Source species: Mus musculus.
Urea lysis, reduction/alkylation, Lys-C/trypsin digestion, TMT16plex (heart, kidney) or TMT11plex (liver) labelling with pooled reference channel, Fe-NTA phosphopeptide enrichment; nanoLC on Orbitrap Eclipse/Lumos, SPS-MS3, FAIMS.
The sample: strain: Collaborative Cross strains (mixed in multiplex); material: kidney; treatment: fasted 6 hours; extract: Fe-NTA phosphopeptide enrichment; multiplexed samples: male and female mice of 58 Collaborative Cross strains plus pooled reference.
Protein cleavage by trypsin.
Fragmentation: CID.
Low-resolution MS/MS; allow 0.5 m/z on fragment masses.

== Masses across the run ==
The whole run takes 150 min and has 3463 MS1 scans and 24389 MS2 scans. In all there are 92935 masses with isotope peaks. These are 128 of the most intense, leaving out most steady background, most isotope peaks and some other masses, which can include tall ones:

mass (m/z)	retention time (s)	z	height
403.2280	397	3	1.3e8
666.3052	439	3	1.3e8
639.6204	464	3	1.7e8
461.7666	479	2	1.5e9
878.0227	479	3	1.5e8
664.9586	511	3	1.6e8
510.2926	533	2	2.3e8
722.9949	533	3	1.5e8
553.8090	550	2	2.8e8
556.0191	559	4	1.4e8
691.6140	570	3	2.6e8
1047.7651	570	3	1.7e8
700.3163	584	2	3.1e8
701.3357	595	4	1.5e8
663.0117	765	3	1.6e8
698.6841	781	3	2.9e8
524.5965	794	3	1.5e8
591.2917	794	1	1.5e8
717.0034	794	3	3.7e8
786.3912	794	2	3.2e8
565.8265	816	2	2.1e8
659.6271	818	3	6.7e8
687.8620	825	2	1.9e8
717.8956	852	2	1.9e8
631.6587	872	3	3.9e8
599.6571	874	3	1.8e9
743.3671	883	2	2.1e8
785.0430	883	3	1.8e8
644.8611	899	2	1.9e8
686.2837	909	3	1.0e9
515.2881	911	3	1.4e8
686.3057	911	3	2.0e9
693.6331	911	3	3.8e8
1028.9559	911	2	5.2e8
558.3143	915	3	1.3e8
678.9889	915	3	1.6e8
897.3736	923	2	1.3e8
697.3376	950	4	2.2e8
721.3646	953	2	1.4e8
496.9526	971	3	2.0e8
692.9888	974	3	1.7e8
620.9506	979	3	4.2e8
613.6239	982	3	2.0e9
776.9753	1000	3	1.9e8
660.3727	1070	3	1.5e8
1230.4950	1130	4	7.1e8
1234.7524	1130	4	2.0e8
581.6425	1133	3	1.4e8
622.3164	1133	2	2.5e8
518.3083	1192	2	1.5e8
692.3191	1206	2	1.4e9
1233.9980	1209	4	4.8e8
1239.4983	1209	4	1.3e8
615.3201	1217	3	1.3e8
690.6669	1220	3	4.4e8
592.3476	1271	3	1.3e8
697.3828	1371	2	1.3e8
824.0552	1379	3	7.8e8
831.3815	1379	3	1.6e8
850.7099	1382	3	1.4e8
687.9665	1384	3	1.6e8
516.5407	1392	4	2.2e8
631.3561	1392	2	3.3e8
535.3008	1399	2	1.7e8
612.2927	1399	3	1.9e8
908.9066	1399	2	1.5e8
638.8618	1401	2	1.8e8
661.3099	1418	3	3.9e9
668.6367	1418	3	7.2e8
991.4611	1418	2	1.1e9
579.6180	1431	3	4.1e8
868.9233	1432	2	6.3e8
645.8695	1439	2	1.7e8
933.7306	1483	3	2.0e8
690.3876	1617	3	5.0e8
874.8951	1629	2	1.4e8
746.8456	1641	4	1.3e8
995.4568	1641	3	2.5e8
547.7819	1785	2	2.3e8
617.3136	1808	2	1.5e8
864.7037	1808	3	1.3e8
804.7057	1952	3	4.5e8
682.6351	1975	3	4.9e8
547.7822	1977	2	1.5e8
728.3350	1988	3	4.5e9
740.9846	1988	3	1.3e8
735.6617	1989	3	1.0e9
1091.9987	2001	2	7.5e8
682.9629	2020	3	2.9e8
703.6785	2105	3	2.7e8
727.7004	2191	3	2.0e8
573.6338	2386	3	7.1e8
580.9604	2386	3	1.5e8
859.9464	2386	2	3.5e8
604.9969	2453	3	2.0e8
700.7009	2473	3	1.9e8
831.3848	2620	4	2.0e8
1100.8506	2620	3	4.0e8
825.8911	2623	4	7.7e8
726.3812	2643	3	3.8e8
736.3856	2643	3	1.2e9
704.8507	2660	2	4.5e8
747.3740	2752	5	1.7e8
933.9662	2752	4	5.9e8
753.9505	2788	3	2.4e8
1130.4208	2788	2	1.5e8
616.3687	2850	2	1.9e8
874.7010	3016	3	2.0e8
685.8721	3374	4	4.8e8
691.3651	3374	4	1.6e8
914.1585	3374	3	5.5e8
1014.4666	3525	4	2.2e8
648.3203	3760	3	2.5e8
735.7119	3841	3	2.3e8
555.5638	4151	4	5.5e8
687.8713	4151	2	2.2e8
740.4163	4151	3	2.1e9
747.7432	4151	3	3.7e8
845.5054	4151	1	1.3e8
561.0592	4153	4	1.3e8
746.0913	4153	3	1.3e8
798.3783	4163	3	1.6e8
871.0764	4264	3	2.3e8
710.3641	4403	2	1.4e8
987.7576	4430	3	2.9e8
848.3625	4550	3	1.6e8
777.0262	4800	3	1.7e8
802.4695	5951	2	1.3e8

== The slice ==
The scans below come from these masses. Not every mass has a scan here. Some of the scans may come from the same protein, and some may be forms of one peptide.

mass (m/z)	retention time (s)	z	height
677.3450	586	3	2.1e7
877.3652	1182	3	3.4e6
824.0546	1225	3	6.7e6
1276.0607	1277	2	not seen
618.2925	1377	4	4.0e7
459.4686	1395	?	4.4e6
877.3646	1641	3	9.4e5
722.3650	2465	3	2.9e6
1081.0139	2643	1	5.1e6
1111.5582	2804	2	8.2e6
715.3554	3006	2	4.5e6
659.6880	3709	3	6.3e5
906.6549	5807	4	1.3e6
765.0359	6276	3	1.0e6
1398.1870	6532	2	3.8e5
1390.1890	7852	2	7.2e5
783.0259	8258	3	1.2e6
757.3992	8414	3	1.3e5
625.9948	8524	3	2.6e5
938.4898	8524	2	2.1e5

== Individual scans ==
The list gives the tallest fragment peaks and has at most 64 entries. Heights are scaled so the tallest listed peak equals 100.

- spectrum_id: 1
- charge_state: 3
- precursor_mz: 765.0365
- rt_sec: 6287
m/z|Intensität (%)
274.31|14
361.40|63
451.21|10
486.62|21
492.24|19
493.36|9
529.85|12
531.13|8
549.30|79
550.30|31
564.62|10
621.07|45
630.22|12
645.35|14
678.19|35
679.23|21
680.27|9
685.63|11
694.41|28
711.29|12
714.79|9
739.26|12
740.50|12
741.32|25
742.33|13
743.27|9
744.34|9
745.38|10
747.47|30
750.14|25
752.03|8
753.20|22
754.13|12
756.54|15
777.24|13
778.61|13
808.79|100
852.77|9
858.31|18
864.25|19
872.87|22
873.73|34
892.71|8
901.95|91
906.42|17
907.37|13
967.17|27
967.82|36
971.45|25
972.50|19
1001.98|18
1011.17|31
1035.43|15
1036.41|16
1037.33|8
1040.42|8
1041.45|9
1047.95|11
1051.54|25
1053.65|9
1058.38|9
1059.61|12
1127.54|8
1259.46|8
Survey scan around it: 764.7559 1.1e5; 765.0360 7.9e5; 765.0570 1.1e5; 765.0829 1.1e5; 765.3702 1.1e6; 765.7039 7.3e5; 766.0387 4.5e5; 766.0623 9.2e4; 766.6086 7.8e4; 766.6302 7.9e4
Peptide call: [TMTpro]-AS[Phospho]LSDLSSLEEVEGMSVR
Estimated probability: 55%
Could also be: [TMTpro]-ASLS[Phospho]DLSSLEEVEGMSVR (confidence 40%)
The site of the modification is ambiguous.
Explained peaks for the leading candidate: 274.31 -> y2; 361.40 -> y3; 492.24 -> y4; 531.13 -> y5-H2O; 549.30 -> y5; 550.30 -> y5 13C; 621.07 -> b9-H2O 2+; 645.35 -> b4-H3PO4 or b10-H3PO4 2+; 678.19 -> y6; 694.41 -> b10 2+; 777.24 -> y7; 808.79 -> b12 2+; 858.31 -> b5; 872.87 -> b13 2+; 906.42 -> y8; 967.17 -> b15 2+; 971.45 -> b6; 972.50 -> b6 13C; 1011.17 -> b17-H3PO4 2+; 1035.43 -> y9; 1040.42 -> b7-H2O; 1058.38 -> b7; 1127.54 -> b8-H2O

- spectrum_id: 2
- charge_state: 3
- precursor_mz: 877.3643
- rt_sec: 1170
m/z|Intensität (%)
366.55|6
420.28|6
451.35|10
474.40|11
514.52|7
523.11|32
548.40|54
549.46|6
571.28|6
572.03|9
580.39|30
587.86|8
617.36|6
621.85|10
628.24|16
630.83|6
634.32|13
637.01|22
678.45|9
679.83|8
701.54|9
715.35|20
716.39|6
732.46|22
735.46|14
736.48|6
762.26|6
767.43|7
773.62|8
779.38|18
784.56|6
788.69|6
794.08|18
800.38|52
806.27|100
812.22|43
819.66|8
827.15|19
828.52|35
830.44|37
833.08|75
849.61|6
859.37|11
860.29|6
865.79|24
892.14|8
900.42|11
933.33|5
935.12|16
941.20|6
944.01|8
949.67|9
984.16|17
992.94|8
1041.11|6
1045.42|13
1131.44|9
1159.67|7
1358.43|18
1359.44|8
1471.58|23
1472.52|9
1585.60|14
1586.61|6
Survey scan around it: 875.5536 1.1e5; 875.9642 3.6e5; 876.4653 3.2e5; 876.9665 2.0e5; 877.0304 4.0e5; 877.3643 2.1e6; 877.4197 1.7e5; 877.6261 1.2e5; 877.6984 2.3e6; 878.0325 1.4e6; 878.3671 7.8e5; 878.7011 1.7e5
Peptide call: [TMTpro]-SASS[Phospho]DTS[Phospho]EELNSQDS[Phospho]PK[TMTpro]
Estimated probability: 35%
Could also be: [TMTpro]-SAS[Phospho]SDTS[Phospho]EELNSQDS[Phospho]PK[TMTpro] (confidence 30%); [TMTpro]-SASSDT[Phospho]S[Phospho]EELNSQDS[Phospho]PK[TMTpro] (confidence 10%); [TMTpro]-S[Phospho]ASSDTS[Phospho]EELNSQDS[Phospho]PK[TMTpro] (confidence 5%)
The site of the modification is ambiguous.
Explained peaks for the leading candidate: 451.35 -> y1; 474.40 -> y6-H3PO4 2+; 523.11 -> y6 2+; 548.40 -> y2; 549.46 -> y2 13C; 580.39 -> y7 2+; 587.86 -> y8-H3PO4 2+; 617.36 -> y3-H3PO4; 630.83 -> b9-H3PO4 2+; 637.01 -> y8 2+; 679.83 -> b9 2+; 701.54 -> y9 2+; 715.35 -> y3; 716.39 -> y3 13C; 732.46 -> y4-H3PO4; 800.38 -> y11-H3PO4 2+; 830.44 -> y4; 849.61 -> y11 2+; 933.33 -> b6; 992.94 -> b15-H3PO4 2+; 1041.11 -> y14 2+; 1045.42 -> y6; 1131.44 -> b8-H3PO4; 1159.67 -> y7; 1358.43 -> b9; 1359.44 -> b9 13C; 1471.58 -> b10; 1472.52 -> b10 13C; 1585.60 -> b11; 1586.61 -> b11 13C

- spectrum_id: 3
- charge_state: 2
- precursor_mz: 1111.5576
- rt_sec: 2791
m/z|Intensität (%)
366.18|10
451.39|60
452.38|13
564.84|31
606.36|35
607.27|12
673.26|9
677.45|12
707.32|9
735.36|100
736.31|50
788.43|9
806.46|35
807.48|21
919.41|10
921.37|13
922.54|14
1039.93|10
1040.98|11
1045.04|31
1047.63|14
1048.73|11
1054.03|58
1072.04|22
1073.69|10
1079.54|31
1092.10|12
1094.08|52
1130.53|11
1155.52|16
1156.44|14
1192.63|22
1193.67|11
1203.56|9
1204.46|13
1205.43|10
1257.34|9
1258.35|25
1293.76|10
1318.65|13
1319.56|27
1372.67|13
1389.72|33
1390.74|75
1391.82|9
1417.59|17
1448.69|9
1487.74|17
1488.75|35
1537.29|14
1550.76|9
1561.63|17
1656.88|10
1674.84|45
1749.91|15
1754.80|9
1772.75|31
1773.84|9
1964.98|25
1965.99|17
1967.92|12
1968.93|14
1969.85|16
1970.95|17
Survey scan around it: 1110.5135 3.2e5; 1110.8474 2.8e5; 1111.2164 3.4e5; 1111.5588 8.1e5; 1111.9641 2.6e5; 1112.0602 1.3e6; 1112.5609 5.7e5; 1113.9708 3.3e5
Peptide call: [TMTpro]-ATEEPSGTGS[Phospho]DELIK[TMTpro]
Estimated probability: 65%
Could also be: [TMTpro]-ATEEPSGT[Phospho]GSDELIK[TMTpro] (confidence 30%)
The site of the modification is ambiguous.
Explained peaks for the leading candidate: 451.39 -> y1; 452.38 -> y1 13C; 606.36 -> b3; 607.27 -> b3 13C; 677.45 -> y3; 707.32 -> a4; 735.36 -> b4; 736.31 -> b4 13C; 806.46 -> y4; 807.48 -> y4 13C; 919.41 -> b6; 1047.63 -> y7-H3PO4; 1048.73 -> y7-H3PO4 13C; 1203.56 -> b10-H3PO4; 1318.65 -> b11-H3PO4; 1372.67 -> y10-H2O; 1389.72 -> y11-H3PO4; 1390.74 -> y10; 1391.82 -> y10 13C; 1487.74 -> y11

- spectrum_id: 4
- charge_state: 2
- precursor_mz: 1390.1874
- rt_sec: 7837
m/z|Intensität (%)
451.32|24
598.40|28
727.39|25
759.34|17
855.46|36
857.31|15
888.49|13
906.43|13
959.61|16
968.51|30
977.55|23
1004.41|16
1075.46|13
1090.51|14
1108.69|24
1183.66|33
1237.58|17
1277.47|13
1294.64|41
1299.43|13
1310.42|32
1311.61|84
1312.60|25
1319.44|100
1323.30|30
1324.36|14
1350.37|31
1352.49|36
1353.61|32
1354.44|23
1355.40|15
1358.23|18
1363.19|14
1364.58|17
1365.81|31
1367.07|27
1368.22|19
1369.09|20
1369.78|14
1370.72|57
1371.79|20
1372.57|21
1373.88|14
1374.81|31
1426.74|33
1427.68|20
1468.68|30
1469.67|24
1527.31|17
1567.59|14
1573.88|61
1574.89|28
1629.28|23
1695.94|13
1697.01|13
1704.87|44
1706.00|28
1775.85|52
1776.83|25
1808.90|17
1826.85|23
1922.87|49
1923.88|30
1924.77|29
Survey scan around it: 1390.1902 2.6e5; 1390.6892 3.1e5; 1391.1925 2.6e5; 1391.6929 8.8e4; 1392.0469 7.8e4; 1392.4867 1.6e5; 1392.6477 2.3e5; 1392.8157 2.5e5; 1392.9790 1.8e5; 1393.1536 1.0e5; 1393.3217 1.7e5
Peptide call: [TMTpro]-ATS[Phospho]NVFAMFDQSQIQEFK[TMTpro]
Estimated probability: 65%
Could also be: [TMTpro]-AT[Phospho]SNVFAMFDQSQIQEFK[TMTpro] (confidence 30%)
The site of the modification is ambiguous.
Explained peaks for the leading candidate: 451.32 -> y1; 598.40 -> y2; 727.39 -> y3; 759.34 -> b5-H3PO4; 855.46 -> y4; 857.31 -> b5; 888.49 -> y12 2+; 906.43 -> b6-H3PO4; 968.51 -> y5; 977.55 -> b7-H3PO4; 1004.41 -> b6; 1075.46 -> b7; 1108.69 -> b8-H3PO4; 1183.66 -> y7; 1294.64 -> y8-NH3; 1311.61 -> y8; 1312.60 -> y8 13C; 1370.72 -> b10-H3PO4; 1371.79 -> b10-H3PO4 13C; 1426.74 -> y9; 1427.68 -> y9 13C; 1468.68 -> b10; 1469.67 -> b10 13C; 1573.88 -> y10; 1574.89 -> y10 13C; 1704.87 -> y11; 1706.00 -> y11 13C; 1775.85 -> y12; 1776.83 -> y12 13C; 1826.85 -> b14-H3PO4; 1922.87 -> y13; 1923.88 -> y13 13C

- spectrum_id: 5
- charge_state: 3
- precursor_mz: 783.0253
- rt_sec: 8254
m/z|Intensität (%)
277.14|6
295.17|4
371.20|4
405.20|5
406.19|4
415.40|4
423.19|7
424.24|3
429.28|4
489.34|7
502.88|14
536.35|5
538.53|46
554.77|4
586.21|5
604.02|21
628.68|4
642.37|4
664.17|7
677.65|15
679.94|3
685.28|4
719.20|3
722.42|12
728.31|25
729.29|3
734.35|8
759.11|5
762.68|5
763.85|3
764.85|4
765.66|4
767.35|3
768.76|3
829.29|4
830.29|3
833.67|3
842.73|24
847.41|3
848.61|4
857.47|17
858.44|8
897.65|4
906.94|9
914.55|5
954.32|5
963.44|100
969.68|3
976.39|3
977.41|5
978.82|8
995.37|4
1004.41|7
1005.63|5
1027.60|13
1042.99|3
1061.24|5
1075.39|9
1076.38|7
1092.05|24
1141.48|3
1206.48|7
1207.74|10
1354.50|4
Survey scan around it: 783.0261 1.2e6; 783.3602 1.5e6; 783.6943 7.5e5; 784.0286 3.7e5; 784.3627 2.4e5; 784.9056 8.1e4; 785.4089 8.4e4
Peptide call: [TMTpro]-ATS[Phospho]NVFAMFDQSQIQEF
Estimated probability: 65%
Could also be: [TMTpro]-AT[Phospho]SNVFAMFDQSQIQEF (confidence 25%)
The site of the modification is ambiguous.
Explained peaks for the leading candidate: 277.14 -> y2-H2O; 295.17 -> y2; 405.20 -> y3-H2O; 423.19 -> y3; 502.88 -> b6 2+; 536.35 -> y4; 538.53 -> b7 2+; 554.77 -> b8-H3PO4 2+; 604.02 -> b8 2+; 664.17 -> y5; 677.65 -> b9 2+; 734.35 -> y6-NH3; 842.73 -> b12 2+; 857.47 -> b5 or b13-H3PO4 2+; 963.44 -> b14 2+; 1004.41 -> b6; 1075.39 -> b7; 1076.38 -> b7 13C; 1141.48 -> y9; 1206.48 -> b8

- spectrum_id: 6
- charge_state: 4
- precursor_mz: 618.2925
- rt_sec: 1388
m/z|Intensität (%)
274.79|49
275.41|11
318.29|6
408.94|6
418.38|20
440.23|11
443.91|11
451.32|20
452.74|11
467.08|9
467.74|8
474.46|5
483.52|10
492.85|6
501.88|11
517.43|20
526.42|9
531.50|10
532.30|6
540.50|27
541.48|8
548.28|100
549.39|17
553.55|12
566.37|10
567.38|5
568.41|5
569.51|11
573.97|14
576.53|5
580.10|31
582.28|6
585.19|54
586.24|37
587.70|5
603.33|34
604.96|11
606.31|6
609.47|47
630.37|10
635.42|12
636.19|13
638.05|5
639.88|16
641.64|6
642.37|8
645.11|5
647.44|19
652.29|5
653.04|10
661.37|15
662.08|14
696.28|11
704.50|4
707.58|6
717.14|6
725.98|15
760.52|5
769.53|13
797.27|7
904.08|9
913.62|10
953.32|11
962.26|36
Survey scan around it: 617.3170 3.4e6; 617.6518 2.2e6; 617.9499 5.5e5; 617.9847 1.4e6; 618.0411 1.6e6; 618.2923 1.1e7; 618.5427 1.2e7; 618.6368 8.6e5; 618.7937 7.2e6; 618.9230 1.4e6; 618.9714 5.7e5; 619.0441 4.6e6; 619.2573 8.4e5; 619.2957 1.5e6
Peptide call: [TMTpro]-SAS[Phospho]SDTSEELNSQDSPK[TMTpro]
Estimated probability: 40%
Could also be: [TMTpro]-SASS[Phospho]DTSEELNSQDSPK[TMTpro] (confidence 30%); [TMTpro]-S[Phospho]ASSDTSEELNSQDSPK[TMTpro] (confidence 15%); [TMTpro]-SASSDT[Phospho]SEELNSQDSPK[TMTpro] (confidence 5%)
The site of the modification is ambiguous.
Explained peaks for the leading candidate: 274.79 -> y2 2+; 318.29 -> y3 2+; 451.32 -> y1; 483.52 -> y6 2+; 526.42 -> b8-H3PO4 2+; 540.50 -> y7 2+; 548.28 -> y2; 549.39 -> y2 13C; 566.37 -> b8-H2O 2+; 630.37 -> b3; 635.42 -> y3; 639.88 -> b9 2+; 647.44 -> b10-H3PO4 2+; 661.37 -> y9 2+; 696.28 -> b10 2+; 704.50 -> b11-H3PO4 2+; 725.98 -> y10 2+; 760.52 -> y11-H2O 2+; 769.53 -> y11 2+; 962.26 -> b15 2+

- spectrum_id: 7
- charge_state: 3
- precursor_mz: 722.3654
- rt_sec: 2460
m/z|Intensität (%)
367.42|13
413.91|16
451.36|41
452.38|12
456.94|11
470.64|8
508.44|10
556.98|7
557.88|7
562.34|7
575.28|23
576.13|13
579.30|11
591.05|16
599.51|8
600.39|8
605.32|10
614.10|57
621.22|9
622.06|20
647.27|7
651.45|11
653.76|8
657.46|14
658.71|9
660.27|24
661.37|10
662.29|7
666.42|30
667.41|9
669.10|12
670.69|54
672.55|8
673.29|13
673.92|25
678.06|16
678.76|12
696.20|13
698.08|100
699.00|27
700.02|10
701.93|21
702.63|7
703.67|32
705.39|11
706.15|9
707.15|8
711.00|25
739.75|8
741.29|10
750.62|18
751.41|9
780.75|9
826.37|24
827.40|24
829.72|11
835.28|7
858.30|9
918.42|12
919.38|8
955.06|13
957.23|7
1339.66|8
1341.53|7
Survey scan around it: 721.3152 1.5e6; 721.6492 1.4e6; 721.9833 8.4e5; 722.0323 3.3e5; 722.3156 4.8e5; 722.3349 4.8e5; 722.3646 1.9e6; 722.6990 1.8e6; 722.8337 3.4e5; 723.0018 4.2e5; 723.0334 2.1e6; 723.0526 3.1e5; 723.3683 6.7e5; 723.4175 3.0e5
Peptide call: [TMTpro]-DADTQT[Phospho]PLLC[Carbamidomethyl]SQK[TMTpro]
Estimated probability: 95%
Could also be: none in contention
Explained peaks: 413.91 -> y4 2+; 451.36 -> y1; 452.38 -> y1 13C; 508.44 -> b7-H3PO4 2+; 562.34 -> y2-NH3; 575.28 -> y7 2+; 579.30 -> y2; 614.10 -> b8 2+; 666.42 -> y3; 667.41 -> y3 13C; 670.69 -> b9 2+; 750.62 -> b10 2+; 780.75 -> y10 2+; 826.37 -> y4; 835.28 -> b5; 858.30 -> b12 2+; 918.42 -> b6-H3PO4; 919.38 -> b6-H3PO4 13C; 1339.66 -> b9

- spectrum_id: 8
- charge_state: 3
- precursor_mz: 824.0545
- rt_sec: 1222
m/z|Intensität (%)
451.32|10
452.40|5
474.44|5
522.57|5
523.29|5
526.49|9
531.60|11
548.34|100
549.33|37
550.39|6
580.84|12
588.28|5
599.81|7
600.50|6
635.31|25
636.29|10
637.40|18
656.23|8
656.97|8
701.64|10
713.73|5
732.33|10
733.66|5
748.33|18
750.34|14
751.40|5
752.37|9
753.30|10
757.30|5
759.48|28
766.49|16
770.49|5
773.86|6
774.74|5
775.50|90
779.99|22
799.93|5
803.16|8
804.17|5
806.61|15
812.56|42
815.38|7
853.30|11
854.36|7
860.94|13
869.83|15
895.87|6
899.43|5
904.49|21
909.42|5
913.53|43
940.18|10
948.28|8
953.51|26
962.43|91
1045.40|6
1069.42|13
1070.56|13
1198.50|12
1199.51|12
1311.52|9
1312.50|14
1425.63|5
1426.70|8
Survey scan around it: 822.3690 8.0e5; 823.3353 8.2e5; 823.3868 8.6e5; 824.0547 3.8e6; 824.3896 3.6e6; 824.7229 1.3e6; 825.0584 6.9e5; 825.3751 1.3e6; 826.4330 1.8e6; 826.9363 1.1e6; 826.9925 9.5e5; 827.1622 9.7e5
Peptide call: [TMTpro]-SASSDTSEELNS[Phospho]QDSPK[TMTpro]
Estimated probability: 95%
Could also be: none in contention
Explained peaks: 451.32 -> y1; 474.44 -> y6-H3PO4 2+; 523.29 -> y6 2+; 526.49 -> b8-H2O 2+; 548.34 -> y2; 549.33 -> y2 13C; 588.28 -> y8-H3PO4 2+; 599.81 -> b9 2+; 635.31 -> y3; 636.29 -> y3 13C; 656.23 -> b10 2+; 701.64 -> y9 2+; 732.33 -> y4-H2O; 748.33 -> b12-H3PO4 2+; 750.34 -> y4; 751.40 -> y4 13C; 752.37 -> b5; 853.30 -> b6; 854.36 -> b6 13C; 860.94 -> b13 2+; 869.83 -> b14-H3PO4 2+; 1045.40 -> y6; 1069.42 -> b8; 1198.50 -> b9; 1311.52 -> b10; 1425.63 -> b11

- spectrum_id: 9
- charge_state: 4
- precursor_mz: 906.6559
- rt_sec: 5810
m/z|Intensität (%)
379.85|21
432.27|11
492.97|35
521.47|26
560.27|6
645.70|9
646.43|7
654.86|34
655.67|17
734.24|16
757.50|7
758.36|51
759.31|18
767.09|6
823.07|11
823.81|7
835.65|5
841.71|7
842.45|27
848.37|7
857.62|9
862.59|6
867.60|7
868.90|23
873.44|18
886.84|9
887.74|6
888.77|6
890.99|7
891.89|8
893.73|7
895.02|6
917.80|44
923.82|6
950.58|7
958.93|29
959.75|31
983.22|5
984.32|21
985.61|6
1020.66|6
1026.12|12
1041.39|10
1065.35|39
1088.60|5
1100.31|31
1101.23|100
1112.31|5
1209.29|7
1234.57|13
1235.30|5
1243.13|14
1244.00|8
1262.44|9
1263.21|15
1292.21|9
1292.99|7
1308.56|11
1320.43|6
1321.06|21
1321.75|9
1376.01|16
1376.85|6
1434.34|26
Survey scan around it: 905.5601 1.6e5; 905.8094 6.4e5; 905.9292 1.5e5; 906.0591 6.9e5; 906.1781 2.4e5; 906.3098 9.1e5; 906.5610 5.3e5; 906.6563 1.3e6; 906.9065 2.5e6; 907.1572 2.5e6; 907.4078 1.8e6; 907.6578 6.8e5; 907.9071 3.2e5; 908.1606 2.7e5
Peptide call: [Acetyl]-MEDVTLHIVERPYSGFPDAS[Phospho]SEGPEPTQGEAR
Estimated probability: 45%
Could also be: [Acetyl]-MEDVTLHIVERPYSGFPDASS[Phospho]EGPEPTQGEAR (confidence 25%); [Acetyl]-MEDVT[Phospho]LHIVERPYSGFPDASSEGPEPTQGEAR (confidence 5%); [Acetyl]-MEDVTLHIVERPY[Phospho]SGFPDASSEGPEPTQGEAR (confidence 5%)
The site of the modification is ambiguous.
Explained peaks for the leading candidate: 379.85 -> y7 2+; 432.27 -> y4; 492.97 -> y9 2+; 521.47 -> y10 2+; 560.27 -> y5; 734.24 -> b19 3+; 758.36 -> y7; 759.31 -> y7 13C; 958.93 -> b16 2+; 984.32 -> y9; 1041.39 -> y10; 1065.35 -> b18 2+; 1100.31 -> b19 2+; 1243.13 -> b22-H3PO4 2+; 1292.21 -> b22 2+; 1321.06 -> b23 2+

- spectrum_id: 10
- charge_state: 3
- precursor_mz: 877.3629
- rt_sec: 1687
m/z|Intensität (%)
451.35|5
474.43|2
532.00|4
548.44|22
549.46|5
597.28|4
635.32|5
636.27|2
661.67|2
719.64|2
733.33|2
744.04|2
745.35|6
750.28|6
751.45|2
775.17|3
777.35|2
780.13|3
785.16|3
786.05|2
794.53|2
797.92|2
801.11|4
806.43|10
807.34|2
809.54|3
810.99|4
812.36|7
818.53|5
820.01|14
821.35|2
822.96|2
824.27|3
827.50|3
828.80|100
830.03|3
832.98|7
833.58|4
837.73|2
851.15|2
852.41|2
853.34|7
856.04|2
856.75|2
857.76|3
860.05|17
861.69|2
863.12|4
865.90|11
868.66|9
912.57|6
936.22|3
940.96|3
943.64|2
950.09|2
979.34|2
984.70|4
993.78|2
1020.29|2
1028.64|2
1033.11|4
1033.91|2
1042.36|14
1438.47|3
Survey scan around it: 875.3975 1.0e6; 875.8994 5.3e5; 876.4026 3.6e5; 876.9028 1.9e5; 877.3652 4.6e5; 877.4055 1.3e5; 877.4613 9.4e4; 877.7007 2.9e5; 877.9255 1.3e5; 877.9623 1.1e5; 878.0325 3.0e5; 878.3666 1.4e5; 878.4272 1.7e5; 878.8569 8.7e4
Peptide call: [TMTpro]-SAS[Phospho]S[Phospho]DTS[Phospho]EELNSQDSPK[TMTpro]
Estimated probability: 35%
Could also be: [TMTpro]-S[Phospho]ASS[Phospho]DTS[Phospho]EELNSQDSPK[TMTpro] (confidence 15%); [TMTpro]-S[Phospho]AS[Phospho]SDTS[Phospho]EELNSQDSPK[TMTpro] (confidence 10%); [TMTpro]-SAS[Phospho]S[Phospho]DT[Phospho]SEELNSQDSPK[TMTpro] (confidence 10%)
The site of the modification is ambiguous.
Explained peaks for the leading candidate: 451.35 -> y1; 548.44 -> y2; 549.46 -> y2 13C; 635.32 -> y3; 636.27 -> y3 13C; 809.54 -> y11 2+; 810.99 -> y12-H3PO4 2+; 860.05 -> y12 2+; 868.66 -> y13-H3PO4 2+; 940.96 -> b13 2+; 1438.47 -> b9

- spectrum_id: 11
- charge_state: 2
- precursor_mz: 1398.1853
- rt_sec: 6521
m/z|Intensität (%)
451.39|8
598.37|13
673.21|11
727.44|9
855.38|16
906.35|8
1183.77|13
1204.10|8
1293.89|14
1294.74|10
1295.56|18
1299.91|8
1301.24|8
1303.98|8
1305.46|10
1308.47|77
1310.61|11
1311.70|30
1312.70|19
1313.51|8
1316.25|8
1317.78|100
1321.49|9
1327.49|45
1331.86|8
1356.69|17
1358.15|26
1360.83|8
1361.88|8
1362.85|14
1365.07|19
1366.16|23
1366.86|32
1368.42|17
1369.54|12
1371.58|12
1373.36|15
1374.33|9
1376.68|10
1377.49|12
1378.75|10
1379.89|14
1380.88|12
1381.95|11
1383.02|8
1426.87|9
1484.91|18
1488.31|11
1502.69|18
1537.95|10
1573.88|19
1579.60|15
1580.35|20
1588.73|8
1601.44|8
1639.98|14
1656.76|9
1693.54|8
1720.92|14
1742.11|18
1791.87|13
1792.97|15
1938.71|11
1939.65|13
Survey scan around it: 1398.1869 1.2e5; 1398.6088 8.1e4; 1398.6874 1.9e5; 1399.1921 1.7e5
Peptide call: [TMTpro]-ATS[Phospho]NVFAM[Oxidation]FDQSQIQEFK[TMTpro]
Estimated probability: 65%
Could also be: [TMTpro]-AT[Phospho]SNVFAM[Oxidation]FDQSQIQEFK[TMTpro] (confidence 30%)
The site of the modification is ambiguous.
Explained peaks for the leading candidate: 451.39 -> y1; 598.37 -> y2; 727.44 -> y3; 855.38 -> y4; 906.35 -> b6-H3PO4; 1183.77 -> y7; 1311.70 -> y8; 1312.70 -> y8 13C; 1426.87 -> y9; 1573.88 -> y10; 1720.92 -> y11; 1791.87 -> y12; 1792.97 -> y12 13C

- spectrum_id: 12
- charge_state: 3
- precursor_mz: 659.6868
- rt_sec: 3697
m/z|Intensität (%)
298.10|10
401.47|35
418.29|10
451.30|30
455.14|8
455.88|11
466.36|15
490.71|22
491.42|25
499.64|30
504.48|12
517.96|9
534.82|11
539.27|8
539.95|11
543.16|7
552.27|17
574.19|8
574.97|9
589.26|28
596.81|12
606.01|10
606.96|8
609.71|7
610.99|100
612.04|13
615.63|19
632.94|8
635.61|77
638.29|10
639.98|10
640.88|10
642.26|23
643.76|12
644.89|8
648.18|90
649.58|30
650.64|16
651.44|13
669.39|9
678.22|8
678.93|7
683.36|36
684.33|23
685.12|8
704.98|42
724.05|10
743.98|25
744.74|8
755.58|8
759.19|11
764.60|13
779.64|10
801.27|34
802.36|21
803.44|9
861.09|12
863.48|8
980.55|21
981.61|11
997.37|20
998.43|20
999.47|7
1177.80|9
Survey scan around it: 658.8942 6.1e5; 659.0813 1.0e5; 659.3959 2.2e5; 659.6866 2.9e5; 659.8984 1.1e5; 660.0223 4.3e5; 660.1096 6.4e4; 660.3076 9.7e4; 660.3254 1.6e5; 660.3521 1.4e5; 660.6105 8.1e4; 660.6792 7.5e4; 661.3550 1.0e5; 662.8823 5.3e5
Peptide call: [TMTpro]-LPPAPEAPVPGT[Phospho]PPPR
Estimated probability: 99%
Could also be: none in contention
Explained peaks: 401.47 -> y7 2+ or y8-H3PO4 2+; 418.29 -> b1; 499.64 -> y9 2+; 534.82 -> y10 2+; 539.27 -> b8 2+; 589.26 -> b9 2+; 648.18 -> y12 2+; 683.36 -> b4 or y13 2+; 801.27 -> y7; 980.55 -> b7; 981.61 -> b7 13C; 997.37 -> y9

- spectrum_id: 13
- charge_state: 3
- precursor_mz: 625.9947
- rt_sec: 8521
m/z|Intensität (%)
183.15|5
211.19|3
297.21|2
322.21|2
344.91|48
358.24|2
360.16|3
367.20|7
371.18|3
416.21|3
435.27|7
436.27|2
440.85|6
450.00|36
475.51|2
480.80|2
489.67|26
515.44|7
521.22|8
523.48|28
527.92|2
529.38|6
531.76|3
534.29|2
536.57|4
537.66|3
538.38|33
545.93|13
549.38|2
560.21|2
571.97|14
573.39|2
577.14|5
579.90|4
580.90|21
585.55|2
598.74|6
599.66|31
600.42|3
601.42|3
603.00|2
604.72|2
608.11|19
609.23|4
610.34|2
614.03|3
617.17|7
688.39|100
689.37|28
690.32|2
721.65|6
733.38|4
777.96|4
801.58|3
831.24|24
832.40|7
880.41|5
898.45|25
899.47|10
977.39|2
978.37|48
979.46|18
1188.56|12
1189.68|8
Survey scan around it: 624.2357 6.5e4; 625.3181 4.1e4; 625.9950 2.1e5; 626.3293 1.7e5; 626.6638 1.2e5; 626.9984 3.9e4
Peptide call: [TMTpro]-S[Phospho]FPDFPIPGVLFR
Estimated probability: 99%
Could also be: none in contention
Explained peaks: 322.21 -> y2; 344.91 -> y6 2+; 435.27 -> y3; 436.27 -> y3 13C; 450.00 -> y8 2+; 489.67 -> b5 2+ or b6-H3PO4 2+; 521.22 -> b2-H3PO4; 523.48 -> y9 2+; 534.29 -> y4; 538.38 -> b6 2+; 545.93 -> b7-H3PO4 2+; 571.97 -> y10-H2O 2+; 573.39 -> y5-H2O; 580.90 -> y10 2+; 688.39 -> y6; 689.37 -> y6 13C; 733.38 -> b4-H3PO4; 777.96 -> b11 2+; 801.58 -> y7; 831.24 -> b4; 832.40 -> b4 13C; 880.41 -> b5-H3PO4; 898.45 -> y8; 899.47 -> y8 13C; 977.39 -> b6-H3PO4; 978.37 -> b5; 979.46 -> b5 13C; 1188.56 -> b7; 1189.68 -> b7 13C

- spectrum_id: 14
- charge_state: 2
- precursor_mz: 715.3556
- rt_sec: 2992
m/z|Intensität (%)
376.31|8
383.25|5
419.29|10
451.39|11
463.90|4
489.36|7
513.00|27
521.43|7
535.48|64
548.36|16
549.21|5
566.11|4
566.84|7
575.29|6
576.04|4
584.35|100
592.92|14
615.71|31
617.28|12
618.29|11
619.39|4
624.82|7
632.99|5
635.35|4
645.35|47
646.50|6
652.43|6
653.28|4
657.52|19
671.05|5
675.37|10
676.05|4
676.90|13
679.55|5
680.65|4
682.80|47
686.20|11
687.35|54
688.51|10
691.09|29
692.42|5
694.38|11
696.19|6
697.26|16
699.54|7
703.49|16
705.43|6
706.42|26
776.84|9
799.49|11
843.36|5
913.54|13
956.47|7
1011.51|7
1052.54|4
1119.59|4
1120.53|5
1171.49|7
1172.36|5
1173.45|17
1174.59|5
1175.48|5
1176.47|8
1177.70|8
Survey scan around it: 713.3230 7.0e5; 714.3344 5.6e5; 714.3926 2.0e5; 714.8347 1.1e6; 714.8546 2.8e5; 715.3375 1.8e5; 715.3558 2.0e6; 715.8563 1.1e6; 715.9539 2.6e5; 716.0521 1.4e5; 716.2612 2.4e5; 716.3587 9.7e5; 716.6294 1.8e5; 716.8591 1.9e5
Peptide call: [TMTpro]-AIEDLNQS[Phospho]R
Estimated probability: 30%
Could also be: none in contention
Explained peaks: 376.31 -> b1; 489.36 -> b2; 566.11 -> y4-H2O; 584.35 -> y4; 697.26 -> y5; 705.43 -> a4; 706.42 -> precursor-H2O 2+; 843.36 -> y7-H3PO4; 956.47 -> y8-H3PO4

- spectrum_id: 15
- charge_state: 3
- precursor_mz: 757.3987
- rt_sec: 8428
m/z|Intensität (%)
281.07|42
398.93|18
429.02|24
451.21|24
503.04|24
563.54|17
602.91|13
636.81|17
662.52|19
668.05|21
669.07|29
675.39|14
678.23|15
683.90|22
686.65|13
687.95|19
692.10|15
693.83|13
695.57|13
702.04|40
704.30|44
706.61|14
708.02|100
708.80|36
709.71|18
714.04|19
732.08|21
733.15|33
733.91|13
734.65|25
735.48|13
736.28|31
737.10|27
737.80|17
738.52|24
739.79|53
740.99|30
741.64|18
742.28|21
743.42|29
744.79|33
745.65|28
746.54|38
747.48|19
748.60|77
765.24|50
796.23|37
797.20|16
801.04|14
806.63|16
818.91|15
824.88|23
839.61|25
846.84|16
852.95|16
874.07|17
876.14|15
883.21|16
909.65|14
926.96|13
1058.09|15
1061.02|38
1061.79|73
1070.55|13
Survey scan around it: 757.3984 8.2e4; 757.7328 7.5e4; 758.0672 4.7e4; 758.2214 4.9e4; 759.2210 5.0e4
Peptide call: [TMTpro]-SPNLLES[Phospho]PLALASSSSTVL
Estimated probability: 30%
Could also be: [TMTpro]-S[Phospho]PNLLESPLALASSSSTVL (confidence 10%)
The site of the modification is ambiguous.
Explained peaks for the leading candidate: 704.30 -> b10 2+; 796.23 -> b12 2+; 839.61 -> b13 2+; 883.21 -> b14 2+; 1061.02 -> b18-H2O 2+

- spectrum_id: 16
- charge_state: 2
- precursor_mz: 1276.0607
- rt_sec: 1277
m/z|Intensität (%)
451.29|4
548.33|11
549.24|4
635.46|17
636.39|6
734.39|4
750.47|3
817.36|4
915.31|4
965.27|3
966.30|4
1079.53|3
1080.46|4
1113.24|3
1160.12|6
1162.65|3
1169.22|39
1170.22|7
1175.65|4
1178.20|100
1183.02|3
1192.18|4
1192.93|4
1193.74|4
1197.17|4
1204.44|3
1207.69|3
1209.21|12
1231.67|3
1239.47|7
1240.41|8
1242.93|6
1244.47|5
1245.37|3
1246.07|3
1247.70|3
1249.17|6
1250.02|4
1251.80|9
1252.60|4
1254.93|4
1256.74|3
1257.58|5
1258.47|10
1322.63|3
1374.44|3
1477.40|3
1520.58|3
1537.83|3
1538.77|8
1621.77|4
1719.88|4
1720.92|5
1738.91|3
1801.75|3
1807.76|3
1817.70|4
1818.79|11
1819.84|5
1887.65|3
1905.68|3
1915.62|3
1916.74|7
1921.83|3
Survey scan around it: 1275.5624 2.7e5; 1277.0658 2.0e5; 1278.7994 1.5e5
Compared with scan 8, this peptide measures about 80.97 Da heavier. Recurring here: scan 8's y1, y2, y3 and y4.
Peptide call: [TMTpro]-SAS[Phospho]SDT[Phospho]SEELN[Deamidated]SQDSPK[TMTpro]
Estimated probability: 55%
Could also be: [TMTpro]-SAS[Phospho]SDT[Phospho]SEELNSQ[Deamidated]DSPK[TMTpro] (confidence 30%)
Explained peaks for the leading candidate: 451.29 -> y1; 548.33 -> y2; 549.24 -> y2 13C; 635.46 -> y3; 636.39 -> y3 13C; 734.39 -> b5-H3PO4; 750.47 -> y4; 915.31 -> b6-H3PO4; 1175.65 -> y8-H2O; 1193.74 -> y8; 1322.63 -> y9; 1538.77 -> y11; 1621.77 -> y12-H3PO4; 1719.88 -> y12; 1801.75 -> b13; 1817.70 -> y13-NH3; 1818.79 -> b14-H3PO4; 1819.84 -> b14-H3PO4 13C; 1905.68 -> b15-H3PO4; 1916.74 -> b14; 1921.83 -> y14

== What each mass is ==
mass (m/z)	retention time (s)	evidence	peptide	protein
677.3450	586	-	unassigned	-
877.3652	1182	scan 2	[TMTpro]-SASS[Phospho]DTS[Phospho]EELNSQDS[Phospho]PK[TMTpro] (site uncertain)	Nherf1
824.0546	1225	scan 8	[TMTpro]-SASSDTSEELNS[Phospho]QDSPK[TMTpro]	Nherf1
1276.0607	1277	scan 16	[TMTpro]-SAS[Phospho]SDT[Phospho]SEELN[Deamidated]SQDSPK[TMTpro] (uncertain)	Nherf1
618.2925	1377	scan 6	[TMTpro]-SAS[Phospho]SDTSEELNSQDSPK[TMTpro] (site uncertain)	Nherf1
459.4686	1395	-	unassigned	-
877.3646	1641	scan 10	[TMTpro]-SAS[Phospho]S[Phospho]DTS[Phospho]EELNSQDSPK[TMTpro] (only a guess)	Nherf1, if the peptide is right
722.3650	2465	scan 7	[TMTpro]-DADTQT[Phospho]PLLC[Carbamidomethyl]SQK[TMTpro]	Tmem116
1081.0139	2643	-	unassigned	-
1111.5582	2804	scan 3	[TMTpro]-ATEEPSGTGS[Phospho]DELIK[TMTpro] (site uncertain)	Cavin1
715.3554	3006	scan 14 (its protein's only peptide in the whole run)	[TMTpro]-AIEDLNQS[Phospho]R (only a guess)	Ccdc170, if the peptide is right (rests on one peptide)
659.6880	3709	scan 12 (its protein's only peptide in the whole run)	[TMTpro]-LPPAPEAPVPGT[Phospho]PPPR	Scnn1g (rests on one peptide)
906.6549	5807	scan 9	[Acetyl]-MEDVTLHIVERPYSGFPDAS[Phospho]SEGPEPTQGEAR (site uncertain)	Cavin1
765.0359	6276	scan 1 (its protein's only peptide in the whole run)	[TMTpro]-AS[Phospho]LSDLSSLEEVEGMSVR (site uncertain)	Rnf34 (rests on one peptide)
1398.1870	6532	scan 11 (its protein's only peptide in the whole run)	[TMTpro]-ATS[Phospho]NVFAM[Oxidation]FDQSQIQEFK[TMTpro] (site uncertain)	Myl12a (or a close relative) (rests on one peptide)
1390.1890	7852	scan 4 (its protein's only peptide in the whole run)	[TMTpro]-ATS[Phospho]NVFAMFDQSQIQEFK[TMTpro] (site uncertain)	Myl12a (or a close relative) (rests on one peptide)
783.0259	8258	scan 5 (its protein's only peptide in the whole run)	[TMTpro]-ATS[Phospho]NVFAMFDQSQIQEF (site uncertain)	Myl12a (or a close relative) (rests on one peptide)
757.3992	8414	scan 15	[TMTpro]-SPNLLES[Phospho]PLALASSSSTVL (only a guess)	Tmem116, if the peptide is right
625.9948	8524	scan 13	[TMTpro]-S[Phospho]FPDFPIPGVLFR	Aprt
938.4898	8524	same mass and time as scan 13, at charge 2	[TMTpro]-S[Phospho]FPDFPIPGVLFR	Aprt

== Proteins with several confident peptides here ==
- Scans 3 and 9: 2 peptides of Caveolae-associated protein 1 (Cavin1, O54724). These scans cover residues 1-47 of its 392 residues.
- Scans 4, 5 and 11: 2 peptides of Myosin, light chain 12A, regulatory, non-sarcomeric (Myl12a, Q6ZWQ9). These scans cover residues 18-35 of its 172 residues. Each could also come from a close relative.